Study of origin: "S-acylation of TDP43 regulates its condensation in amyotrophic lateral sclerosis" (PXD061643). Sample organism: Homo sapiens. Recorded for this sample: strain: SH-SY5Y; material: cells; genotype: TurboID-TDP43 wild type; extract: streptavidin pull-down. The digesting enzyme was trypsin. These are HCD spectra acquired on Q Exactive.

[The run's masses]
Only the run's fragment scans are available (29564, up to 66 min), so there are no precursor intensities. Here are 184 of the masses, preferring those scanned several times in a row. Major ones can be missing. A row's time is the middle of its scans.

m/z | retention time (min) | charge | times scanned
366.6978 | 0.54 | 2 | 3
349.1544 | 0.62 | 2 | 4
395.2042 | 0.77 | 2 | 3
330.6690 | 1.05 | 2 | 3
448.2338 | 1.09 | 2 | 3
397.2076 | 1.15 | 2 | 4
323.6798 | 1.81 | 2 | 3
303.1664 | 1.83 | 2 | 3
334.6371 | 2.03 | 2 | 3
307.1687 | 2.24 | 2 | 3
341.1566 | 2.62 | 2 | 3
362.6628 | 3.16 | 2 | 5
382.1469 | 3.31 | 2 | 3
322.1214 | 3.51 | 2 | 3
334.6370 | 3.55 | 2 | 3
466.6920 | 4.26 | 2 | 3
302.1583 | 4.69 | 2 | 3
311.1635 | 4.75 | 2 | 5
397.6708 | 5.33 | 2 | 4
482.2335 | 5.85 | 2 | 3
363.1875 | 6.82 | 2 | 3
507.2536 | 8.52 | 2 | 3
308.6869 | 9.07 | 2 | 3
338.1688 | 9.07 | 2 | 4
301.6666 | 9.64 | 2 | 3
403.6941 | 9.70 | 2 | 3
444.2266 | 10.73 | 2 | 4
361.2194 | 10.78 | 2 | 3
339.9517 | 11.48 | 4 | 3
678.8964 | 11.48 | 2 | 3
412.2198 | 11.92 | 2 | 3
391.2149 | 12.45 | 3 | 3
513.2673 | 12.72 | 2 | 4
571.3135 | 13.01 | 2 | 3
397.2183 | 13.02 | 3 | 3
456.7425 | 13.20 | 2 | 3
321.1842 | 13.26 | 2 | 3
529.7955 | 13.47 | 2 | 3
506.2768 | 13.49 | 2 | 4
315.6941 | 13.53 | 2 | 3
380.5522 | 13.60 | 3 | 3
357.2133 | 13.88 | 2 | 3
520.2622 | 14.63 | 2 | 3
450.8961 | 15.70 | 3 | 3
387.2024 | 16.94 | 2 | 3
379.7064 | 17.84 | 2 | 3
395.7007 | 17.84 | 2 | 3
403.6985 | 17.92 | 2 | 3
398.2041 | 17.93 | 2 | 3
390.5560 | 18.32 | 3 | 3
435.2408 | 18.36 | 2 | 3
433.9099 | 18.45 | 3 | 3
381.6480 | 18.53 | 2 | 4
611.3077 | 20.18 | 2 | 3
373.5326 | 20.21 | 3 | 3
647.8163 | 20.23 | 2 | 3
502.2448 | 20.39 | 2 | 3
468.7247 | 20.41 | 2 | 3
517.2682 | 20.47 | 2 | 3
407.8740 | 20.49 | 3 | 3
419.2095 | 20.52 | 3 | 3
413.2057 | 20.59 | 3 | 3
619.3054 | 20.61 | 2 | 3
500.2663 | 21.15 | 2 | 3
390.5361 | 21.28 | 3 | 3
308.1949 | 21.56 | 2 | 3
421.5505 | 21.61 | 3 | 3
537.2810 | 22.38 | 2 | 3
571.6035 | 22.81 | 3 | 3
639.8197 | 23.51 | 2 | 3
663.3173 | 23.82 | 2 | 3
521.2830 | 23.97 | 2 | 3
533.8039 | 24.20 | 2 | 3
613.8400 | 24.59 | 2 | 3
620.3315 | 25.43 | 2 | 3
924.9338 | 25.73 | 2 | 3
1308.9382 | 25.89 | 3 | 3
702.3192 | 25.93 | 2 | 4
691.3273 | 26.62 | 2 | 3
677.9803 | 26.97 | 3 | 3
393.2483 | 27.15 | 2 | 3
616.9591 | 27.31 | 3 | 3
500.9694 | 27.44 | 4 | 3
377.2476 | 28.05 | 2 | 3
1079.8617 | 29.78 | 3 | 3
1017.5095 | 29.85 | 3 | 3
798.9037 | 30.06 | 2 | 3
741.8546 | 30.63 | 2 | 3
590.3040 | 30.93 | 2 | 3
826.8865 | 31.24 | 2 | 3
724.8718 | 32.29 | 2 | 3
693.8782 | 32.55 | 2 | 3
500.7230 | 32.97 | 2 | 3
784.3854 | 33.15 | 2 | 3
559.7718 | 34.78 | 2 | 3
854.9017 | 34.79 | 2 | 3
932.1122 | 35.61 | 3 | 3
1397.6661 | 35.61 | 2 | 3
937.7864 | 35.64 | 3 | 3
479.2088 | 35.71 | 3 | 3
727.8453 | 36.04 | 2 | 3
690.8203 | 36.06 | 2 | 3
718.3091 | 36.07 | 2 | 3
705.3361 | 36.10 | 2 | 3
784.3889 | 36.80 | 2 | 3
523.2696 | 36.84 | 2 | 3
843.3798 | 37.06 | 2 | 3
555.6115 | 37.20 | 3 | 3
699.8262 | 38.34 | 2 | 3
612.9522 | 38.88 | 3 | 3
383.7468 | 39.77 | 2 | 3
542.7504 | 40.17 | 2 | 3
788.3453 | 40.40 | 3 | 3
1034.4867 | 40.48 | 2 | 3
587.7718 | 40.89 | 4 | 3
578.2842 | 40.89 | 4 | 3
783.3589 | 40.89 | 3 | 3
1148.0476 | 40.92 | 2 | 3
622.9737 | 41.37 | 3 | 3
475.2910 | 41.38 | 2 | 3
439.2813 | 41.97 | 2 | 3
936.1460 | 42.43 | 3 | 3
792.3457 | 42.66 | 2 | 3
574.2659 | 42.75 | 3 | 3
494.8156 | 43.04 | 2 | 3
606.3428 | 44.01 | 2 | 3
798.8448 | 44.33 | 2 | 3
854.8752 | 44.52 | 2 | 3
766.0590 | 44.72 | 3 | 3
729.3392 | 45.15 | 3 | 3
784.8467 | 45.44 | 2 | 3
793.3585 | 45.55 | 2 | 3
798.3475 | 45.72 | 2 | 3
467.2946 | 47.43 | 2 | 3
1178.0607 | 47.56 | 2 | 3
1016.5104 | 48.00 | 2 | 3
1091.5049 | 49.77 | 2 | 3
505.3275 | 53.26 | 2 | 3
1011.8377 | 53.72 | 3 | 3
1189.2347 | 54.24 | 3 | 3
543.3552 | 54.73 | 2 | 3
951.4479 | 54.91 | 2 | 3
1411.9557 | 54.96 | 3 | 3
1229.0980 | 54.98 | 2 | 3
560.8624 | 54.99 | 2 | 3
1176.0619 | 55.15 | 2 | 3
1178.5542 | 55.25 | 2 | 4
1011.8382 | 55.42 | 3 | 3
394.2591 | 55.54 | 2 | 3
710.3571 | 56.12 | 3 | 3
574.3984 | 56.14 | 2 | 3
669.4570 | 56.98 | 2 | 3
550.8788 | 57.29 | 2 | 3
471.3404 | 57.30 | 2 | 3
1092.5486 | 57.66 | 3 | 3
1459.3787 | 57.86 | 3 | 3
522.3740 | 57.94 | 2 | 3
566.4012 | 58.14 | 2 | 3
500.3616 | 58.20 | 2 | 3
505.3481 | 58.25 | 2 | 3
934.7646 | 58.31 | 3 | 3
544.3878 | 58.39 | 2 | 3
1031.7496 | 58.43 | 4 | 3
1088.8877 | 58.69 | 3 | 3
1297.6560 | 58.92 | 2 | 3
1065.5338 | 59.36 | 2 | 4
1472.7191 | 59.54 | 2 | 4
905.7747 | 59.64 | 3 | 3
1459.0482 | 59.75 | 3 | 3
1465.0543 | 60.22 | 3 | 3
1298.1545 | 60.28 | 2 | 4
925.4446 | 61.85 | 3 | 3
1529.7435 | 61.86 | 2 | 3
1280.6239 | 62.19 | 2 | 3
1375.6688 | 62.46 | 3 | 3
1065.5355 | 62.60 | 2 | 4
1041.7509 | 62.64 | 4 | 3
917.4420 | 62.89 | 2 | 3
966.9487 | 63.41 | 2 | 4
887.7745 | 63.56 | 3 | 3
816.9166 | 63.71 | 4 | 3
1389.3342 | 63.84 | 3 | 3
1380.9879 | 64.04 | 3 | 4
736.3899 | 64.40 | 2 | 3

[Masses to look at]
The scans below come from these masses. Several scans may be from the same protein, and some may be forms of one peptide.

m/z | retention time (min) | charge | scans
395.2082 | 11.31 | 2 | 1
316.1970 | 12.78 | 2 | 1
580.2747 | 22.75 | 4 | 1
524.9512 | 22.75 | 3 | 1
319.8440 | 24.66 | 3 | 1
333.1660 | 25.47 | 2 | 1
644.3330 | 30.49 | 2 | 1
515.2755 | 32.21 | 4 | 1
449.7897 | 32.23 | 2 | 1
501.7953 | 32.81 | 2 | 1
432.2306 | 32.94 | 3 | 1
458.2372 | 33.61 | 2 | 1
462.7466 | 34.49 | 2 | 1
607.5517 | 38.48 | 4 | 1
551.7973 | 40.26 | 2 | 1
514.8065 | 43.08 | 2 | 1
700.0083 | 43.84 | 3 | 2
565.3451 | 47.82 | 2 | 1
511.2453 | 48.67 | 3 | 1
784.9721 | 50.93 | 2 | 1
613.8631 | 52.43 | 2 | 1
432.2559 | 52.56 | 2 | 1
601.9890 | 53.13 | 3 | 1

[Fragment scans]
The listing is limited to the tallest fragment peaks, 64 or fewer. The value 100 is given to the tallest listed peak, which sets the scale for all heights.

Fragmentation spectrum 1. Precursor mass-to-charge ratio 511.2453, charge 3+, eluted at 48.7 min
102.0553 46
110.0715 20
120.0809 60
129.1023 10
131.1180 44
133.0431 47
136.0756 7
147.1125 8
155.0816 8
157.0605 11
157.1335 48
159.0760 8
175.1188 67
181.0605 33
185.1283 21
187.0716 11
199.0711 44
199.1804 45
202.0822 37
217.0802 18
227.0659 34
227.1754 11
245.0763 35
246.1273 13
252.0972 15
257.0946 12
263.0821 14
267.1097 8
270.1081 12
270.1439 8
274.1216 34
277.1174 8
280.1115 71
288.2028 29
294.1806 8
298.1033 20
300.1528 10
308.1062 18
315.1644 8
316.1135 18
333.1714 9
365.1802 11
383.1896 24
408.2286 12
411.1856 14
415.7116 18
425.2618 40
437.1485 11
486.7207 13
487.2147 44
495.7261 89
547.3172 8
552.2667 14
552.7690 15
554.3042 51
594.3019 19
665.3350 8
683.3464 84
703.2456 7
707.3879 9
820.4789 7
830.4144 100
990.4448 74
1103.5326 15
What each peak is: y1 175.1188, y2 288.2028, y3 425.2618, y4 554.3042, y5 683.3464, y6 830.4144, y6^2+ 415.7116, y7 990.4448, y7^2+ 495.7261, y8 1103.5326, y8^2+ 552.2667, b2 245.0763, b3 316.1135, y5-H2O 665.3350, y5-H2O^2+ 333.1714, y7-H2O^2+ 486.7207, y7-NH3^2+ 487.2147, b2-H2O 227.0659, b3-H2O 298.1033, b4-H2O 411.1856, a1 102.0553, a2 217.0802, int AL-CO 157.1335, int DA-CO 159.0760, int AL 185.1283, int DA 187.0716, int LI-CO 199.1804, int LI 227.1754, int IC(cam)-CO 246.1273, int EH 267.1097, int IC(cam) 274.1216, int FE 277.1174, int C(cam)F-CO 280.1115, int DAL 300.1528, int C(cam)F 308.1062, int C(cam)FE 437.1485, H immonium 110.0715, F immonium 120.0809, C(cam) immonium 133.0431, y8^2+ isotope 552.7690
Suggested sequence: EDALIC(cam)FEEHIR - confident, 99%
Protein: Pre-mRNA-processing factor 40 homolog A (PRPF40A, O75400) (or a close relative)

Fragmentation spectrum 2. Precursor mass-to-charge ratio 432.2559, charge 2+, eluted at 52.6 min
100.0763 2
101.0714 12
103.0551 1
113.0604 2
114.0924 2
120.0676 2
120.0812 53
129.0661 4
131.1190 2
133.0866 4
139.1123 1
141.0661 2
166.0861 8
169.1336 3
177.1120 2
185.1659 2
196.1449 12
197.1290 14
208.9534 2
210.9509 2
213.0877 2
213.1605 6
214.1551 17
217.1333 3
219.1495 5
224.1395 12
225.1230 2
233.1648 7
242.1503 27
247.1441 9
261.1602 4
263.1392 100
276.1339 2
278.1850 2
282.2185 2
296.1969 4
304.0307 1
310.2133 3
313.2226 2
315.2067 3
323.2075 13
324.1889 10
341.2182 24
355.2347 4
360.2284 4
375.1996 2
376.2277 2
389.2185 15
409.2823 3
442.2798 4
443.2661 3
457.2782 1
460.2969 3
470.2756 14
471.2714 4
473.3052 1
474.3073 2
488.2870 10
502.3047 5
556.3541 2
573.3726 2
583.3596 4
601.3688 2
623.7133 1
What each peak is: y2 263.1392, y3 376.2277, b2 213.1605, b3 341.2182, b4 488.2870, b5 601.3688, b3-H2O 323.2075, b3-NH3 324.1889, b4-H2O 470.2756, b5-H2O 583.3596, a2 185.1659, a3 313.2226, a5 573.3726, int FL-CO 233.1648, int FL 261.1602, int QF 276.1339, int VQF 375.1996, int QFL 389.2185, int QFLL 502.3047, Q immonium 101.0714, F immonium 120.0812
Suggested sequence: LVQFLLM - likely, 80%
Protein: Bleomycin hydrolase (BLMH, Q13867), if the peptide is right

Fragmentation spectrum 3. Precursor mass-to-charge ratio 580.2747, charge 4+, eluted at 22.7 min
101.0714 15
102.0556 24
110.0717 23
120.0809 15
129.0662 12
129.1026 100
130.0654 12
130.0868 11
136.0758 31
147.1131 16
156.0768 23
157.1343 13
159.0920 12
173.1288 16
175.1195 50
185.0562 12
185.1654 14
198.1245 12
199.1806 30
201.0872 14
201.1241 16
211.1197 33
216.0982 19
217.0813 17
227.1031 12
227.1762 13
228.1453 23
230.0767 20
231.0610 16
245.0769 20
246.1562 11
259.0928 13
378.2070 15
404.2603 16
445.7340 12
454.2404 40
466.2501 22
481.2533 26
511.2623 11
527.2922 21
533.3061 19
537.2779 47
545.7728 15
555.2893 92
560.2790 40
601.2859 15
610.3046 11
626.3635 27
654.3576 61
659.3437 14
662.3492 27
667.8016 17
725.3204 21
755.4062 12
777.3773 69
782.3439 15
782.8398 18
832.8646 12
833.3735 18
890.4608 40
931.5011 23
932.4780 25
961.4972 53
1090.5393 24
What each peak is: y1 175.1195, y3 404.2603, y4 533.3061, y5 662.3492, y6 777.3773, y7 890.4608, y7^2+ 445.7340, y8 961.4972, y8^2+ 481.2533, y9 1090.5393, y9^2+ 545.7728, y11^2+ 667.8016, y12^2+ 725.3204, y13^2+ 782.3439, y14^2+ 832.8646, b2 228.1453, b4 454.2404, b5 555.2893, b6 654.3576, b7 755.4062, b7^2+ 378.2070, y10-H2O^2+ 601.2859, b2-NH3 211.1197, b5-H2O 537.2779, a5 527.2922, a6 626.3635, int TV-CO 173.1288, int EA 201.0872, int TV 201.1241, int TN 216.0982, int DE-CO 217.0813, int PE 227.1031, int ND 230.0767, int DD 231.0610, int DE 245.0769, int EE 259.0928, E immonium 102.0556, y13^2+ isotope 782.8398, y14^2+ isotope 833.3735
Suggested sequence: ARPETVTNDDEEALDEETKR - confident, 99%
Protein: RNA-binding protein 25 (RBM25, P49756)

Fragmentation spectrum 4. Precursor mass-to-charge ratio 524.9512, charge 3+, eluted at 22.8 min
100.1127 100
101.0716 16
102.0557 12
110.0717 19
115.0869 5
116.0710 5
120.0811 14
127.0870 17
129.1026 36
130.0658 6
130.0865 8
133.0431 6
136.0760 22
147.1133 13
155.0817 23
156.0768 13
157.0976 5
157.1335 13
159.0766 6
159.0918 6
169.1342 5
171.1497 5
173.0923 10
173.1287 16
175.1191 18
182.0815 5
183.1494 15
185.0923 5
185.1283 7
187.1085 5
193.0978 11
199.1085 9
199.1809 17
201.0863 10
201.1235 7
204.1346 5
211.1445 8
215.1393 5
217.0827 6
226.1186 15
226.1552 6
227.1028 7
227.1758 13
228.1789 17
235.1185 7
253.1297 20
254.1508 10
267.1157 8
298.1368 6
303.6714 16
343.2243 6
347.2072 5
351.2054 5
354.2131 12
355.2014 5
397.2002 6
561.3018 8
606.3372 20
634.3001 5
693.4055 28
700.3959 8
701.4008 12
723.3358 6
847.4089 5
What each peak is: y1 156.0768, y2 253.1297, y5 606.3372, y5^2+ 303.6714, b2 211.1445, y2-H2O 235.1185, b6-H2O 561.3018, a2 183.1494, Q immonium 101.0716, E immonium 102.0557, H immonium 110.0717
Suggested sequence: LPPEAASTSLPQKPH - likely, 70%
Protein: Activating transcription factor 7-interacting protein 1 (ATF7IP, Q6VMQ6), if the peptide is right

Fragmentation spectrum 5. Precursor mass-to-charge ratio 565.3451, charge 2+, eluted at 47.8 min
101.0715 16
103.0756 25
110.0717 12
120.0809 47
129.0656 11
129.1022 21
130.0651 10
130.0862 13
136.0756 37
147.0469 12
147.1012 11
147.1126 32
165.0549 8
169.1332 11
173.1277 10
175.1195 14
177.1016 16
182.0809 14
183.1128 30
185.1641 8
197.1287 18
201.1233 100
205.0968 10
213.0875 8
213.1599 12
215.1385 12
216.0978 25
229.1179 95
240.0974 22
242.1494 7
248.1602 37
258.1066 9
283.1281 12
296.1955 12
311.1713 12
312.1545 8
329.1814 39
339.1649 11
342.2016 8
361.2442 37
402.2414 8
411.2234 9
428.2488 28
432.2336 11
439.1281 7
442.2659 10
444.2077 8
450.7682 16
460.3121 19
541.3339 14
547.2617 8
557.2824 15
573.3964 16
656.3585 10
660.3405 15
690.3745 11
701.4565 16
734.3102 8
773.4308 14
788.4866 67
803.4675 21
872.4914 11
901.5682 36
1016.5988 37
What each peak is: y1 147.1126, y2 248.1602, y3 361.2442, y4 460.3121, y5 573.3964, y6 701.4565, y7 788.4866, y8 901.5682, y9 1016.5988, b2 229.1179, b3 342.2016, y1-H2O 129.1022, y1-NH3 130.0862, b4-H2O 411.2234, a2 201.1233, int LV-CO 185.1641, int IT-H2O 197.1287, int LV 213.1599, int IT 215.1385, int SQ 216.0978, int QL 242.1494, int ISQ-H2O 311.1713, int ISQ 329.1814, int SQLV 428.2488, int ISQL 442.2659, int DISQ 444.2077, Q immonium 101.0715
Suggested sequence: IDISQLVITK - confident, 99%
Protein: DNA polymerase delta catalytic subunit (POLD1, P28340)

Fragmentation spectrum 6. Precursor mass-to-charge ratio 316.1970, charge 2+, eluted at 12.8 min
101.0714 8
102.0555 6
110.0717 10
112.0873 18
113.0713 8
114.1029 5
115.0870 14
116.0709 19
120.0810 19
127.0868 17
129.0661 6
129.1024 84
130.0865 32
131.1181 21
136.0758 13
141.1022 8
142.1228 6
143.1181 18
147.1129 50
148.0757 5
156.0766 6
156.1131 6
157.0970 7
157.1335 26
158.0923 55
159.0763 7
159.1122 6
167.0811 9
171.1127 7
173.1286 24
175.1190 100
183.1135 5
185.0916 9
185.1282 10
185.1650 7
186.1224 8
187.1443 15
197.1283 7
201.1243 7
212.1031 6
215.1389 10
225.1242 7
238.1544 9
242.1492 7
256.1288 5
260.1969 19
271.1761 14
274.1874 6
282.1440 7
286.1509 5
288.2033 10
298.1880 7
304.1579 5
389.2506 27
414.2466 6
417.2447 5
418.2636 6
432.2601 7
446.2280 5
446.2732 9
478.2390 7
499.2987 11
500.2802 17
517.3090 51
What each peak is: nothing assigned
Suggested sequence: no peptide assigned

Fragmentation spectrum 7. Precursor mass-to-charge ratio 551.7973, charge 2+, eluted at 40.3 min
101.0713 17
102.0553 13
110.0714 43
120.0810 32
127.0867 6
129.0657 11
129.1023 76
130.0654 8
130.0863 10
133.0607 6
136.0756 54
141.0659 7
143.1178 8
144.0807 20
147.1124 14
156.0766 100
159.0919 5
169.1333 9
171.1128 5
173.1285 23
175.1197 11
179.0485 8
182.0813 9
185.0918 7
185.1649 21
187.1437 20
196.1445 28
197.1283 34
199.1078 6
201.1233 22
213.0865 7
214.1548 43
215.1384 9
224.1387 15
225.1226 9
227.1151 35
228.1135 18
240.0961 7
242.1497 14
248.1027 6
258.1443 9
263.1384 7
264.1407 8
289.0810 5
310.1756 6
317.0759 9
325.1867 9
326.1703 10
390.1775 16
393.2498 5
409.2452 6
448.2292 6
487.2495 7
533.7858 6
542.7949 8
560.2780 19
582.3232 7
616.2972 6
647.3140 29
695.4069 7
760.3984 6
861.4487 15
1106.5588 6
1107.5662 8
What each peak is: y1 156.0766, y2 227.1151, y3 390.1775, y5 560.2780, y6 647.3140, y7 760.3984, y8 861.4487, b2 242.1497, b2-H2O 224.1387, b2-NH3 225.1226, b3-H2O 325.1867, b3-NH3 326.1703, b6-H2O 582.3232, b7-H2O 695.4069, a1 101.0713, a2 214.1548, prec-H2O^2+ 542.7949, int GI-CO 143.1178, int GI 171.1128, int LS-CO 173.1285, int LT-CO 187.1437, int LT-H2O 197.1283, int LS 201.1233, int LT 215.1384, int LSG 258.1443, H immonium 110.0714, Y immonium 136.0756
Suggested sequence: QLTLSGIYAH - confident, 99%
Protein: Forkhead box protein K1 (FOXK1, P85037)

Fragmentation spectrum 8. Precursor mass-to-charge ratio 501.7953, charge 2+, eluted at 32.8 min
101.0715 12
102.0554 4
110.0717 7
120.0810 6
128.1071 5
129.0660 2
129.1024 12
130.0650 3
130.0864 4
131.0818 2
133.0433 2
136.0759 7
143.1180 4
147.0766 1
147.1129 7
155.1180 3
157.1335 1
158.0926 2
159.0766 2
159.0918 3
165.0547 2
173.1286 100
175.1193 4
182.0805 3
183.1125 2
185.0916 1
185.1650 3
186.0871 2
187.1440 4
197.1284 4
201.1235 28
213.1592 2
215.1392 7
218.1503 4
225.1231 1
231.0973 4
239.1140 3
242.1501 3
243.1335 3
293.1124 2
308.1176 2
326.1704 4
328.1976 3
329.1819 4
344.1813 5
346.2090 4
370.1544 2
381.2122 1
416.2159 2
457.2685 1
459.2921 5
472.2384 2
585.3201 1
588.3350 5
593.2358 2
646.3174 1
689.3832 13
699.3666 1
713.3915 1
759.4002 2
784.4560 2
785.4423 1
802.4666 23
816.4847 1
What each peak is: y1 147.1129, y2 218.1503, y3 346.2090, y4 459.2921, y5 588.3350, y6 689.3832, y7 802.4666, b2 201.1235, b7 785.4423, y1-H2O 129.1024, y1-NH3 130.0864, y3-H2O 328.1976, y3-NH3 329.1819, y7-H2O 784.4560, b2-H2O 183.1125, a2 173.1286, int VL-CO 185.1650, int LT-CO 187.1440, int LT-H2O 197.1284, int VL 213.1592, int LT 215.1392, int EL-H2O 225.1231, int TE 231.0973, int LQ 242.1501, int EL 243.1335, int LTE-H2O 326.1704, int LTE 344.1813, int LTEL 457.2685, int TELQ 472.2384, Q immonium 101.0715, E immonium 102.0554
Suggested sequence: TVLTELQAK - confident, 99%
Protein: Activating transcription factor 7-interacting protein 1 (ATF7IP, Q6VMQ6)

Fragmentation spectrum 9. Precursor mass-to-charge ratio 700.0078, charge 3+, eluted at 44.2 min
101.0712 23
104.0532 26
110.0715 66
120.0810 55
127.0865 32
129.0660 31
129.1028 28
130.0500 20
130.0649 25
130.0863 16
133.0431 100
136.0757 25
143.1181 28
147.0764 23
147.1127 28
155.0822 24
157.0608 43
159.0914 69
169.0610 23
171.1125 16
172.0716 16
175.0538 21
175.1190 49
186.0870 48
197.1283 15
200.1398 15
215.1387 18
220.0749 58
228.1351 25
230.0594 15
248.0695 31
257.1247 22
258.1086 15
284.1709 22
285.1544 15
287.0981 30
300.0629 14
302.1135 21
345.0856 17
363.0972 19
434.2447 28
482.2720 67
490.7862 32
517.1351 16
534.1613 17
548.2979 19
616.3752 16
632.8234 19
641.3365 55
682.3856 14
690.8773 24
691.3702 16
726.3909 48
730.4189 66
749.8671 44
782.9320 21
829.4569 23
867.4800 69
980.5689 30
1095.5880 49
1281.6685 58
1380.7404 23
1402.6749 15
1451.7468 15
What each peak is: y1 175.1190, y5 616.3752, y6 730.4189, y7 867.4800, y7^2+ 434.2447, y8 980.5689, y8^2+ 490.7862, y9 1095.5880, y9^2+ 548.2979, y10 1281.6685, y10^2+ 641.3365, y11 1380.7404, y11^2+ 690.8773, y12^2+ 726.3909, y13^2+ 782.9320, b2 248.0695, b3 363.0972, b5 534.1613, y8-NH3^2+ 482.2720, y10-NH3^2+ 632.8234, b2-H2O 230.0594, b3-H2O 345.0856, b5-NH3 517.1351, a1 133.0431, a2 220.0749, int AV-CO 143.1181, int AV 171.1125, int GN 172.0716, int TL-H2O 197.1283, int NI-CO 200.1398, int TL 215.1387, int NI 228.1351, int GNI 285.1544, int DGN 287.0981, int WD 302.1135, Q immonium 101.0712, H immonium 110.0715, W immonium 159.0914
Suggested sequence: C(cam)SDGNIAVWDLHNQTLVR - confident, 99%
Protein: Transducin-like enhancer protein 3 (TLE3, Q04726) (or a close relative)

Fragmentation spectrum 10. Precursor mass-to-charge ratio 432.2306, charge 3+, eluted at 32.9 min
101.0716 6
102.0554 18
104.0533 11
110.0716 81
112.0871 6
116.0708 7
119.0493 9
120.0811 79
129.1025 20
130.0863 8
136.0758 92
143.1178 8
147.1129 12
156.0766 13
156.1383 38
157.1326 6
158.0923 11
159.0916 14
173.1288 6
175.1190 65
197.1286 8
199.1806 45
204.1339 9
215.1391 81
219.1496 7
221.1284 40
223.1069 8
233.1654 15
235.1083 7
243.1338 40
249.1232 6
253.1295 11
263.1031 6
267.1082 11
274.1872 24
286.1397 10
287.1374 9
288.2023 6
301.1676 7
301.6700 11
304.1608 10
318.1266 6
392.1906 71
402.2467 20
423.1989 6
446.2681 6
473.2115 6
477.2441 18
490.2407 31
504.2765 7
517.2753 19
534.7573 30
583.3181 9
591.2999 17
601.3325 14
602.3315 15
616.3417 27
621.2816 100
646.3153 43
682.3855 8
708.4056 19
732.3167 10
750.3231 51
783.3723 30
What each peak is: y1 175.1190, y3 402.2467, y4 517.2753, y5 646.3153, y6 783.3723, y6^2+ 392.1906, y8^2+ 477.2441, y9^2+ 534.7573, y10^2+ 591.2999, y1-NH3 158.0923, a2 199.1806, int LDG 286.1397, int DGLH 423.1989, E immonium 102.0554, H immonium 110.0716, R-NH3 immonium 112.0871
Suggested sequence: LLDGLHEDLNR - confident, 99%
Protein: Ubiquitin carboxyl-terminal hydrolase 15 (USP15, Q9Y4E8) (or a close relative)

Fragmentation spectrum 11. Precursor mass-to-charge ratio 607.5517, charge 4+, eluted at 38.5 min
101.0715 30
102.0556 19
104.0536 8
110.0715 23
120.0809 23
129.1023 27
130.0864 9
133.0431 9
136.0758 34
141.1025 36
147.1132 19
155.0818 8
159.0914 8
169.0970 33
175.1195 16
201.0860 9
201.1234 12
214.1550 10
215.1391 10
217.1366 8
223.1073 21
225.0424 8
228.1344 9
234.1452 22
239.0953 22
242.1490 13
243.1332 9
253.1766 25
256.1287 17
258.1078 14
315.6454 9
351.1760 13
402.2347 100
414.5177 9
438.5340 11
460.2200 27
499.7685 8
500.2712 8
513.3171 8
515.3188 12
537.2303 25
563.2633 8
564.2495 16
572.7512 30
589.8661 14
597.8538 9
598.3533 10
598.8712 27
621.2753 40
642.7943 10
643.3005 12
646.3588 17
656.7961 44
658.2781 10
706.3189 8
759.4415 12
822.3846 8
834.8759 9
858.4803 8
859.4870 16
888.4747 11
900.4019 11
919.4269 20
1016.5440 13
What each peak is: y1 147.1132, y2 234.1452, y4 402.2347, y5 515.3188, y6 646.3588, y7 759.4415, y8 888.4747, y9 1016.5440, b2 169.0970, b12^2+ 564.2495, b13^2+ 621.2753, b13^3+ 414.5177, b14^2+ 656.7961, b15^2+ 706.3189, b17^2+ 834.8759, y1-H2O 129.1023, y1-NH3 130.0864, y9-H2O^2+ 499.7685, a2 141.1025, int PG 155.0818, int EI-CO 215.1391, int VQ 228.1344, int EI 243.1332, int PAS 256.1287, int QE 258.1078, Q immonium 101.0715, E immonium 102.0556, M immonium 104.0536, H immonium 110.0715, F immonium 120.0809, y9-H2O^2+ isotope 500.2712
Suggested sequence: PAPGFHHGDGPGNAVQEIMIPASK - confident, 99%
Protein: Far upstream element-binding protein 1 (FUBP1, Q96AE4)

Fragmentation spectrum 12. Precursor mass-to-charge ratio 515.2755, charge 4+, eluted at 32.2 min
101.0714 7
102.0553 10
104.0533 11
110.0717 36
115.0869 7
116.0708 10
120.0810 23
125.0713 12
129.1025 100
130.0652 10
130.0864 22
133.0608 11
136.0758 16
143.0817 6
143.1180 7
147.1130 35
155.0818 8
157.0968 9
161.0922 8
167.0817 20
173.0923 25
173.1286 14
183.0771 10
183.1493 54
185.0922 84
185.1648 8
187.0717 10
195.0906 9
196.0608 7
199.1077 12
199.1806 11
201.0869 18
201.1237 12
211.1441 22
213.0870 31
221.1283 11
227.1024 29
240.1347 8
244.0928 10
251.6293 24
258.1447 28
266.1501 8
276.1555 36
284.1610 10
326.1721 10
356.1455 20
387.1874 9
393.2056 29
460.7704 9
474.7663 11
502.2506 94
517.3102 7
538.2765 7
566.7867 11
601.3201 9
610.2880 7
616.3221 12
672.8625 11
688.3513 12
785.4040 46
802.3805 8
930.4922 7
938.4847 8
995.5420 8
What each peak is: y1 147.1130, y2 276.1555, y4 502.2506, y4^2+ 251.6293, y5 601.3201, y6 688.3513, y7 785.4040, y7^2+ 393.2056, y9 995.5420, b2 213.0870, b3 326.1721, y1-H2O 129.1025, y1-NH3 130.0864, y2-H2O 258.1447, y3-H2O 387.1874, a2 185.0922, int LS-CO 173.1286, int PL-CO 183.1493, int PE-CO 199.1077, int LS 201.1237, int PL 211.1441, int PE 227.1024, int PSV-H2O 266.1501, int PSV 284.1610, int PEE 356.1455, E immonium 102.0553, H immonium 110.0717
Suggested sequence: DPLSANHSLKPLPSVPEEK - confident, 99%
Protein: Serine/threonine-protein kinase PAK 2 (PAK2, Q13177)

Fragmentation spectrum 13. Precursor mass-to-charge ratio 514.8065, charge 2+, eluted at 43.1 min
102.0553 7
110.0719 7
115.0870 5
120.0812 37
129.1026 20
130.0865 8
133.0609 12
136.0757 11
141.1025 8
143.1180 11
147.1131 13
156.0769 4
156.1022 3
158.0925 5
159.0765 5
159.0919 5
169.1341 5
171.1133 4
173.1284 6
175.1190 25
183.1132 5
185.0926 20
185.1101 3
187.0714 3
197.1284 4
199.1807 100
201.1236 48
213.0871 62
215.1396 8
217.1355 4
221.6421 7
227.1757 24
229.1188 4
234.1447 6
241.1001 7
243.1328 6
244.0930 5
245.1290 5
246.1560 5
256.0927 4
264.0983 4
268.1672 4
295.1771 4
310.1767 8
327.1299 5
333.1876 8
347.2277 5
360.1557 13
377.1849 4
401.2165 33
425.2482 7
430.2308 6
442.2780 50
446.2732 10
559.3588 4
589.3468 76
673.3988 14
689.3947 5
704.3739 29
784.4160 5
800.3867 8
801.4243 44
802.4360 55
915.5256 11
What each peak is: y1 175.1190, y2 246.1560, y3 333.1876, y4 446.2732, y5 559.3588, y6 673.3988, y7 802.4360, y8 915.5256, b2 227.1757, y1-NH3 158.0925, a2 199.1807, E immonium 102.0553
Suggested sequence: ILENLLSAR - confident, 99%
Protein: DNA polymerase delta catalytic subunit (POLD1, P28340)
Another precursor seems to contribute: LIPDFPVAR, charge 2, m/z 514.30; its peaks: y4 442.2780, y5 589.3468, y6 704.3739, y7 801.4243

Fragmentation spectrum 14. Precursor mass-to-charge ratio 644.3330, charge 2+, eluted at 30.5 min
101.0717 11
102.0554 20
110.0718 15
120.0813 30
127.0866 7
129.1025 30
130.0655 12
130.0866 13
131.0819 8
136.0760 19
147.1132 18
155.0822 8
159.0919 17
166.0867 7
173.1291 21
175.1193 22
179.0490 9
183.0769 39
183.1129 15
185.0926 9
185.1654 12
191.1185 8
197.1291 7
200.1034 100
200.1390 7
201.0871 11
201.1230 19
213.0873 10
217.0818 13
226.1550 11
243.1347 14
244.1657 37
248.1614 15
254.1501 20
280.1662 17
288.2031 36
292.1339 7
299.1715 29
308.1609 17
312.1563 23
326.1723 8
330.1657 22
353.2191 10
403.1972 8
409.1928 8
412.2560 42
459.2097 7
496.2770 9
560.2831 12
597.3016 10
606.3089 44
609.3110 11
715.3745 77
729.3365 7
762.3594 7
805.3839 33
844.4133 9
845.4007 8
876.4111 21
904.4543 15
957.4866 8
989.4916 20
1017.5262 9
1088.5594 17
What each peak is: y1 147.1132, y2 244.1657, y7 729.3365, y9 989.4916, y10 1088.5594, b2 200.1034, b3 299.1715, b4 412.2560, b8 876.4111, y1-H2O 129.1025, y1-NH3 130.0866, y2-H2O 226.1550, b2-NH3 183.0769, Q immonium 101.0717, F immonium 120.0813
Suggested sequence: AQVIFDSDPAPK - confident, 99%
Protein: RNA polymerase II-associated factor 1 homolog (PAF1, Q8N7H5)

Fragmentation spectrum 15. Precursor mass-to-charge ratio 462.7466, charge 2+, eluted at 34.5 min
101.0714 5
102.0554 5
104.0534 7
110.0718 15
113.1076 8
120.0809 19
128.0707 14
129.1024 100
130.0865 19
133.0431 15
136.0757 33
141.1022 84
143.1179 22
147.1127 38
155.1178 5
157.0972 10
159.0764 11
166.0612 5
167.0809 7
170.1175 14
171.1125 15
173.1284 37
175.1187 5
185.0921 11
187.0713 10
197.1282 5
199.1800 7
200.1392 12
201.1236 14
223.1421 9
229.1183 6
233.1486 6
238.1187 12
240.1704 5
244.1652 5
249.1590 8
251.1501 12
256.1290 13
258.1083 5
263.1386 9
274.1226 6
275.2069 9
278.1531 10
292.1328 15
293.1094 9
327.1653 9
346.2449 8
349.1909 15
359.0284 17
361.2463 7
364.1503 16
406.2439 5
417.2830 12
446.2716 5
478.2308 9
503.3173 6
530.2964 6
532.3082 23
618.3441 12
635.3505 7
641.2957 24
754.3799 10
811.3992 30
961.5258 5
What each peak is: y1 147.1127, y2 278.1531, y3 349.1909, y4 478.2308, y5 641.2957, y6 754.3799, y7 811.3992, b2 171.1125, y1-H2O 129.1024, y1-NH3 130.0865, a2 143.1179, int YEA 364.1503, E immonium 102.0554, M immonium 104.0534, Y immonium 136.0757
Suggested sequence: LGIYEAMK - confident, 99%
Protein: Desmoplakin (DSP, P15924)

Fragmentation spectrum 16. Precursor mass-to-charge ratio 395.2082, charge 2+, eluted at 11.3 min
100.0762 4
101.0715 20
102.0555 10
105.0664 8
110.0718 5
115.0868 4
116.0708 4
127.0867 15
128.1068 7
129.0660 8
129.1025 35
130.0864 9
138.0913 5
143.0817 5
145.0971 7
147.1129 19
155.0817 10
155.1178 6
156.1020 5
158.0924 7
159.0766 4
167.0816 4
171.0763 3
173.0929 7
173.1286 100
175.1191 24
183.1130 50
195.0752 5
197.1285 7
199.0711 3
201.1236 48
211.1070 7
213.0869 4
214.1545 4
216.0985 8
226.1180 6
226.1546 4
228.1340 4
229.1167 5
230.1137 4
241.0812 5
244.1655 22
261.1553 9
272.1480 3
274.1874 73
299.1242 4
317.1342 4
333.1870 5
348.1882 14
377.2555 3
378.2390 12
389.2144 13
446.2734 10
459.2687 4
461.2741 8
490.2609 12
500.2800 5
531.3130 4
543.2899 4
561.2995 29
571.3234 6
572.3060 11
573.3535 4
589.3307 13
What each peak is: y1 175.1191, y2 274.1874, y3 389.2144, y4 490.2609, y5 561.2995, b2 229.1167, y1-NH3 158.0924, y5-H2O 543.2899, y5-H2O^2+ 272.1480, b2-H2O 211.1070, a1 102.0555, a2 201.1236
Suggested sequence: EVATDVR - confident, 99%
Protein: Cold shock domain-containing protein E1 (CSDE1, O75534)

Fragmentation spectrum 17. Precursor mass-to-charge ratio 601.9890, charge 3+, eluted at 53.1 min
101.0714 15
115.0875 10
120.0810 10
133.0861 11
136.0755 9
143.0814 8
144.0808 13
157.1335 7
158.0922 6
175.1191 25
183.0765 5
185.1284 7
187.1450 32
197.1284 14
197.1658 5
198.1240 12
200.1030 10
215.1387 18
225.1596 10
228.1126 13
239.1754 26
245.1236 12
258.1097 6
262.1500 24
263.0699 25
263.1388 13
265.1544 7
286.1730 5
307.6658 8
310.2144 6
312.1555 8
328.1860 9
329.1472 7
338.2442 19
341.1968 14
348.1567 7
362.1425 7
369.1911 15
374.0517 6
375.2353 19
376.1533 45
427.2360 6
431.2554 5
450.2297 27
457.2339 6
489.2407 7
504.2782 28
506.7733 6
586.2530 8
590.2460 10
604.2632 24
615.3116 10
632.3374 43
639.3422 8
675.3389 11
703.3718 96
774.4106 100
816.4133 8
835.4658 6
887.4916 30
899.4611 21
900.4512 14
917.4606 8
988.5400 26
What each peak is: y1 175.1191, y2 262.1500, y3 375.2353, y4 504.2782, y5 632.3374, y6 703.3718, y7 774.4106, y8 887.4916, y9 988.5400, b2 263.0699, b3 376.1533, b4 489.2407, b5 604.2632, b7 816.4133, b8 917.4606, y1-NH3 158.0922, y2-NH3 245.1236, y5-NH3 615.3116, y5-H2O^2+ 307.6658, b3-CH4SO 312.1555, b5-H2O 586.2530, b8-H2O 899.4611, a3 348.1567, int AA-CO 115.0875, int AA 143.0814, int LA-CO 157.1335, int LA 185.1284, int LT-CO 187.1450, int LT-H2O 197.1284, int AQ 200.1030, int LT 215.1387, int QE 258.1097, int LDV 328.1860, int AQE 329.1472, Q immonium 101.0714
Suggested sequence: M(ox)DILDVLTLAAQELSR - confident, 99%
Protein: Telomere length regulation protein TEL2 homolog (TELO2, Q9Y4R8)

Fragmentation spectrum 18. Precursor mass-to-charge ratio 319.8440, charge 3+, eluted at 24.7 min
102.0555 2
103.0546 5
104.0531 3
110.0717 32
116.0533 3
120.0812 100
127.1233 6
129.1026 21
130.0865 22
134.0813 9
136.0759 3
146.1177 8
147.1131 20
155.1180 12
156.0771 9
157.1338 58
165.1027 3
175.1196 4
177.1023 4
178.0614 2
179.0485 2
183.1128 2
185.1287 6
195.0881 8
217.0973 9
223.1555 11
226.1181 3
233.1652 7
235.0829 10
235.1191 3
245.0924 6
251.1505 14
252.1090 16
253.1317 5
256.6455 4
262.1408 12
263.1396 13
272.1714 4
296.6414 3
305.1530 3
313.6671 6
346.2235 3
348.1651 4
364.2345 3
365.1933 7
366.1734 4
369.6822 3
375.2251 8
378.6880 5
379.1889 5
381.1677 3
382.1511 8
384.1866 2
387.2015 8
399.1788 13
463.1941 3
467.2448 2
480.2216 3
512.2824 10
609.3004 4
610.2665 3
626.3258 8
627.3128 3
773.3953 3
What each peak is: y1 147.1131, y2 262.1408, y3 375.2251, y4 512.2824, y4^2+ 256.6455, y5 626.3258, y5^2+ 313.6671, y6 773.3953, y6^2+ 387.2015, b2 185.1287, y1-H2O 129.1026, y1-NH3 130.0865, y5-NH3 609.3004, y5-NH3^2+ 305.1530, y6-NH3^2+ 378.6880, a2 157.1338, int HI-CO 223.1555, int HI 251.1505, int NH 252.1090, int NHI 365.1933, int FNH 399.1788, int NHID 480.2216, H immonium 110.0717, F immonium 120.0812
Suggested sequence: ALFNHIDK - confident, 99%
Protein: RNA polymerase II-associated protein 3 (RPAP3, Q9H6T3)

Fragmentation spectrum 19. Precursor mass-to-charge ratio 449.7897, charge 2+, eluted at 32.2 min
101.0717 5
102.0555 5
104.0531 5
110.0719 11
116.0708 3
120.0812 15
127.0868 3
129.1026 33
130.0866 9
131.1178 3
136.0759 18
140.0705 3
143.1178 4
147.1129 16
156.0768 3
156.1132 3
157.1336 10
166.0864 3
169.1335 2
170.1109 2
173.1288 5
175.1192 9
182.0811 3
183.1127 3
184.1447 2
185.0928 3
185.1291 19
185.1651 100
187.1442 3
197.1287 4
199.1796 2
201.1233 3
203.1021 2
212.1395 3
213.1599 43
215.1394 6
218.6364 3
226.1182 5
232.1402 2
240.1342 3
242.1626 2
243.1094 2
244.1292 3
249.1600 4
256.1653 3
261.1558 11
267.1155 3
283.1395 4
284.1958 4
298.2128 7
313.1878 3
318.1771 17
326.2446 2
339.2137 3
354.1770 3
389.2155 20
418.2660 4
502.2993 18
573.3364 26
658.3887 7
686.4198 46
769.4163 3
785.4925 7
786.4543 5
What each peak is: y1 147.1129, y2 261.1558, y3 318.1771, y4 389.2155, y5 502.2993, y6 573.3364, y7 686.4198, y8 785.4925, b2 213.1599, b3 326.2446, y1-H2O 129.1026, y1-NH3 130.0866, y2-NH3 244.1292, a2 185.1651, int IA-CO 157.1336, int IA 185.1291, int AGN 243.1094, int ALA 256.1653, int VIA 284.1958, int IAL 298.2128, int ALAG 313.1878
Suggested sequence: IVIALAGNK - confident, 99%
Protein: Ras-related protein Rab-5C (RAB5C, P51148) (or a close relative)

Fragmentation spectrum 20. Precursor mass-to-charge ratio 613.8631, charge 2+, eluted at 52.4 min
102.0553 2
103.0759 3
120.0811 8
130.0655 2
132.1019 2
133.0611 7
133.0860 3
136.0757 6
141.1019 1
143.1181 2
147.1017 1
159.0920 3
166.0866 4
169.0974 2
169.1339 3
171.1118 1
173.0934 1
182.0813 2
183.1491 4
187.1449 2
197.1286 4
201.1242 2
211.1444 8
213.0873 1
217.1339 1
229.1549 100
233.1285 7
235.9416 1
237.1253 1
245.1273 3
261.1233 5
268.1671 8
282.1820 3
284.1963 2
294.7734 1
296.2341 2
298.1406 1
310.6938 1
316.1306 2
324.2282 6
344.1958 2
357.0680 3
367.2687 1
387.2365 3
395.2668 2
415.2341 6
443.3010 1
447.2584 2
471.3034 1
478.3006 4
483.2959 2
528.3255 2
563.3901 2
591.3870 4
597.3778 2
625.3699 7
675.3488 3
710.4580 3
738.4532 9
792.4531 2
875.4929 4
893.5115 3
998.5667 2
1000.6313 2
What each peak is: y1 132.1019, y2 229.1549, b2 245.1273, b3 344.1958, b4 415.2341, b6 625.3699, b7 738.4532, b9 998.5667, y2-H2O 211.1444, a2 217.1339, a4 387.2365, a6 597.3778, a7 710.4580, int AP-CO 141.1019, int VA-CO 143.1181, int AP 169.0974, int PV-CO 169.1339, int VA 171.1118, int PV 197.1286, int PY-CO 233.1285, int PY 261.1233, int PVA 268.1671, int APL 282.1820, int PLI 324.2282, int APLI 395.2668, int PVAPL 478.3006, int PVAPLI 591.3870, F immonium 120.0811, Y immonium 136.0757
Suggested sequence: FPVAPLIPYPL - confident, 99%
Protein: RNA-binding protein 25 (RBM25, P49756)

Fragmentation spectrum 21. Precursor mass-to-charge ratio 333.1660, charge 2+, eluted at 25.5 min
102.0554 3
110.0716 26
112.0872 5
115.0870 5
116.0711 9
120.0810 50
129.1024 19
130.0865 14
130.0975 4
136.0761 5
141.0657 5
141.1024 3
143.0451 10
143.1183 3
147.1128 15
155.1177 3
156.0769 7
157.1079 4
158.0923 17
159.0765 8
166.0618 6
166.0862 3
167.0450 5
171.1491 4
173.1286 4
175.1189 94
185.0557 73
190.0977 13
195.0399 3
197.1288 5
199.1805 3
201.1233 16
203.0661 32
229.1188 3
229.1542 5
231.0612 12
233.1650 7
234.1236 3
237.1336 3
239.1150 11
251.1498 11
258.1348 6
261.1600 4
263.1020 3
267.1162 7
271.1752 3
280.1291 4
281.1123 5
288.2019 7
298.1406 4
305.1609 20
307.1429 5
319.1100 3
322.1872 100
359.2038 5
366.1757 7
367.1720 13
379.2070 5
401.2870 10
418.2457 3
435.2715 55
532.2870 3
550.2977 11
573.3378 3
What each peak is: nothing assigned
Suggested sequence: unidentified

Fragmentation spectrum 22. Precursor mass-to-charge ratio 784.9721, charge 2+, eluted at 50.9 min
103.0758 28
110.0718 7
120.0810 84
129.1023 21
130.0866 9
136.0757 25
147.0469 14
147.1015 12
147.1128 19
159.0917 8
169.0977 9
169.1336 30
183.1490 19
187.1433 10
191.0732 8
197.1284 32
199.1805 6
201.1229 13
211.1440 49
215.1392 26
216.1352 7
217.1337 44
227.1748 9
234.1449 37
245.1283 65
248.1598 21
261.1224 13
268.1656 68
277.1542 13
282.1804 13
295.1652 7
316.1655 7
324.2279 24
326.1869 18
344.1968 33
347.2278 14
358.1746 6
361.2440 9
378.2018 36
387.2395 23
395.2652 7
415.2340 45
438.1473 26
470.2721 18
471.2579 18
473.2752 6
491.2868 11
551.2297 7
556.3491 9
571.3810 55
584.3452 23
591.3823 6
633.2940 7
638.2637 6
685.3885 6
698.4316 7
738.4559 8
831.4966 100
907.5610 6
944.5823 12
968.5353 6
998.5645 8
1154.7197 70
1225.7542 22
Compared with scan 20, this peptide measures about 342.22 Da heavier. Shared peaks include scan 20's b2, b3, b4, b7 and b9. Moved by the same mass: that scan's y2 to 571.3810 (y5 here).
What each peak is: y1 147.1128, y2 248.1598, y3 361.2440, y5 571.3810, y7 831.4966, y8 944.5823, y10 1154.7197, y11 1225.7542, b2 245.1283, b3 344.1968, b4 415.2340, b7 738.4559, b9 998.5645, y1-H2O 129.1023, y1-NH3 130.0866, b3-H2O 326.1869, a2 217.1337, a4 387.2395, int AP 169.0977, int PV-CO 169.1336, int PL-CO 183.1490, int IT-CO 187.1433, int PV 197.1284, int LI-CO 199.1805, int PL 211.1440, int IT 215.1392, int LI 227.1748, int PY 261.1224, int PVA 268.1656, int APL 282.1804, int PLI 324.2279, int PYP 358.1746, int APLI 395.2652, int IPYP 471.2579, int PLIPY 584.3452, int PVAPLI 591.3823, int PYPLIT 685.3885, F immonium 120.0810, Y immonium 136.0757
Suggested sequence: FPVAPLIPYPLITK - probable, 90%
Protein: RNA-binding protein 25 (RBM25, P49756)

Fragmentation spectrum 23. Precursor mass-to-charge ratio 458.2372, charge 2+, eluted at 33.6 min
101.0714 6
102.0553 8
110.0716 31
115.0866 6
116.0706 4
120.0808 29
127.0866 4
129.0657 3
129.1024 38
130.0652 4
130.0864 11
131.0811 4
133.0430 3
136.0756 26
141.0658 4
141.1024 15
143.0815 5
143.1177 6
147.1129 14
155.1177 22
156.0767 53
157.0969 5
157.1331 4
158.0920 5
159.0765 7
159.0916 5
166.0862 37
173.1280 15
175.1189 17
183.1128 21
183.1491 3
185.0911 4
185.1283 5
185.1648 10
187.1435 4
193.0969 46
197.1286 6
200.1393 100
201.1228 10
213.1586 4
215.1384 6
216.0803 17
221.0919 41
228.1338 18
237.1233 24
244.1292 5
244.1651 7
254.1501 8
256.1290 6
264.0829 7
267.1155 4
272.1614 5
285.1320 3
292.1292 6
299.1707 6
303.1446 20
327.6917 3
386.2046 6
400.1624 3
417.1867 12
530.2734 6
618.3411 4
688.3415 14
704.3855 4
What each peak is: y1 156.0767, y2 303.1446, y3 417.1867, y4 530.2734, y6 688.3415, b2 228.1338, b4 386.2046, y2-H2O 285.1320, y3-NH3 400.1624, a2 200.1393, int ISA-H2O 254.1501, int ISA 272.1614, int AIN 299.1707, H immonium 110.0716, F immonium 120.0808
Suggested sequence: NISAINFH - confident, 98%
Protein: Protein TASOR (TASOR, Q9UK61)

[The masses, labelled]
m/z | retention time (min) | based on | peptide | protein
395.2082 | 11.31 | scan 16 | EVATDVR | CSDE1
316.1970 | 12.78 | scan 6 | unknown | -
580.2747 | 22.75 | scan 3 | ARPETVTNDDEEALDEETKR | RBM25
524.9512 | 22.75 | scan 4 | LPPEAASTSLPQKPH (uncertain) | ATF7IP, if the peptide is right
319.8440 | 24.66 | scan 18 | ALFNHIDK | RPAP3
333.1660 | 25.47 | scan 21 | unknown | -
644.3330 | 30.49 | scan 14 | AQVIFDSDPAPK | PAF1
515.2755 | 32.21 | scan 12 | DPLSANHSLKPLPSVPEEK | PAK2
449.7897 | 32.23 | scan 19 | IVIALAGNK | RAB5C (or a close relative)
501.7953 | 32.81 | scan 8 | TVLTELQAK | ATF7IP
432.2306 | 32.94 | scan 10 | LLDGLHEDLNR | USP15 (or a close relative)
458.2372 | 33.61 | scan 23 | NISAINFH | TASOR
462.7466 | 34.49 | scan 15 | LGIYEAMK | DSP
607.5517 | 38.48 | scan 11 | PAPGFHHGDGPGNAVQEIMIPASK | FUBP1
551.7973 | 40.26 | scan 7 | QLTLSGIYAH | FOXK1
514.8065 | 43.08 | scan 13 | ILENLLSAR | POLD1
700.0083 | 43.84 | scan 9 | C(cam)SDGNIAVWDLHNQTLVR | TLE3 (or a close relative)
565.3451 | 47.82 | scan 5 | IDISQLVITK | POLD1
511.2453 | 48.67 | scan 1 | EDALIC(cam)FEEHIR | PRPF40A (or a close relative)
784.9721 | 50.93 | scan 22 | FPVAPLIPYPLITK | RBM25
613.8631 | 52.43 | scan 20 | FPVAPLIPYPL | RBM25
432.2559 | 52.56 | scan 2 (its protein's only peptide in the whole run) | LVQFLLM (uncertain) | BLMH, if the peptide is right (rests on one peptide)
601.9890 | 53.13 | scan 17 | M(ox)DILDVLTLAAQELSR | TELO2

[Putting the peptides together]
- Scans 3, 20 and 22: 3 peptides of RNA-binding protein 25 (RBM25, P49756). These scans cover residues 183-202 and 248-261 of its 843 residues.
- Scans 5 and 13: 2 peptides of DNA polymerase delta catalytic subunit (POLD1, P28340). These scans cover residues 659-667 and 876-885 of its 1107 residues.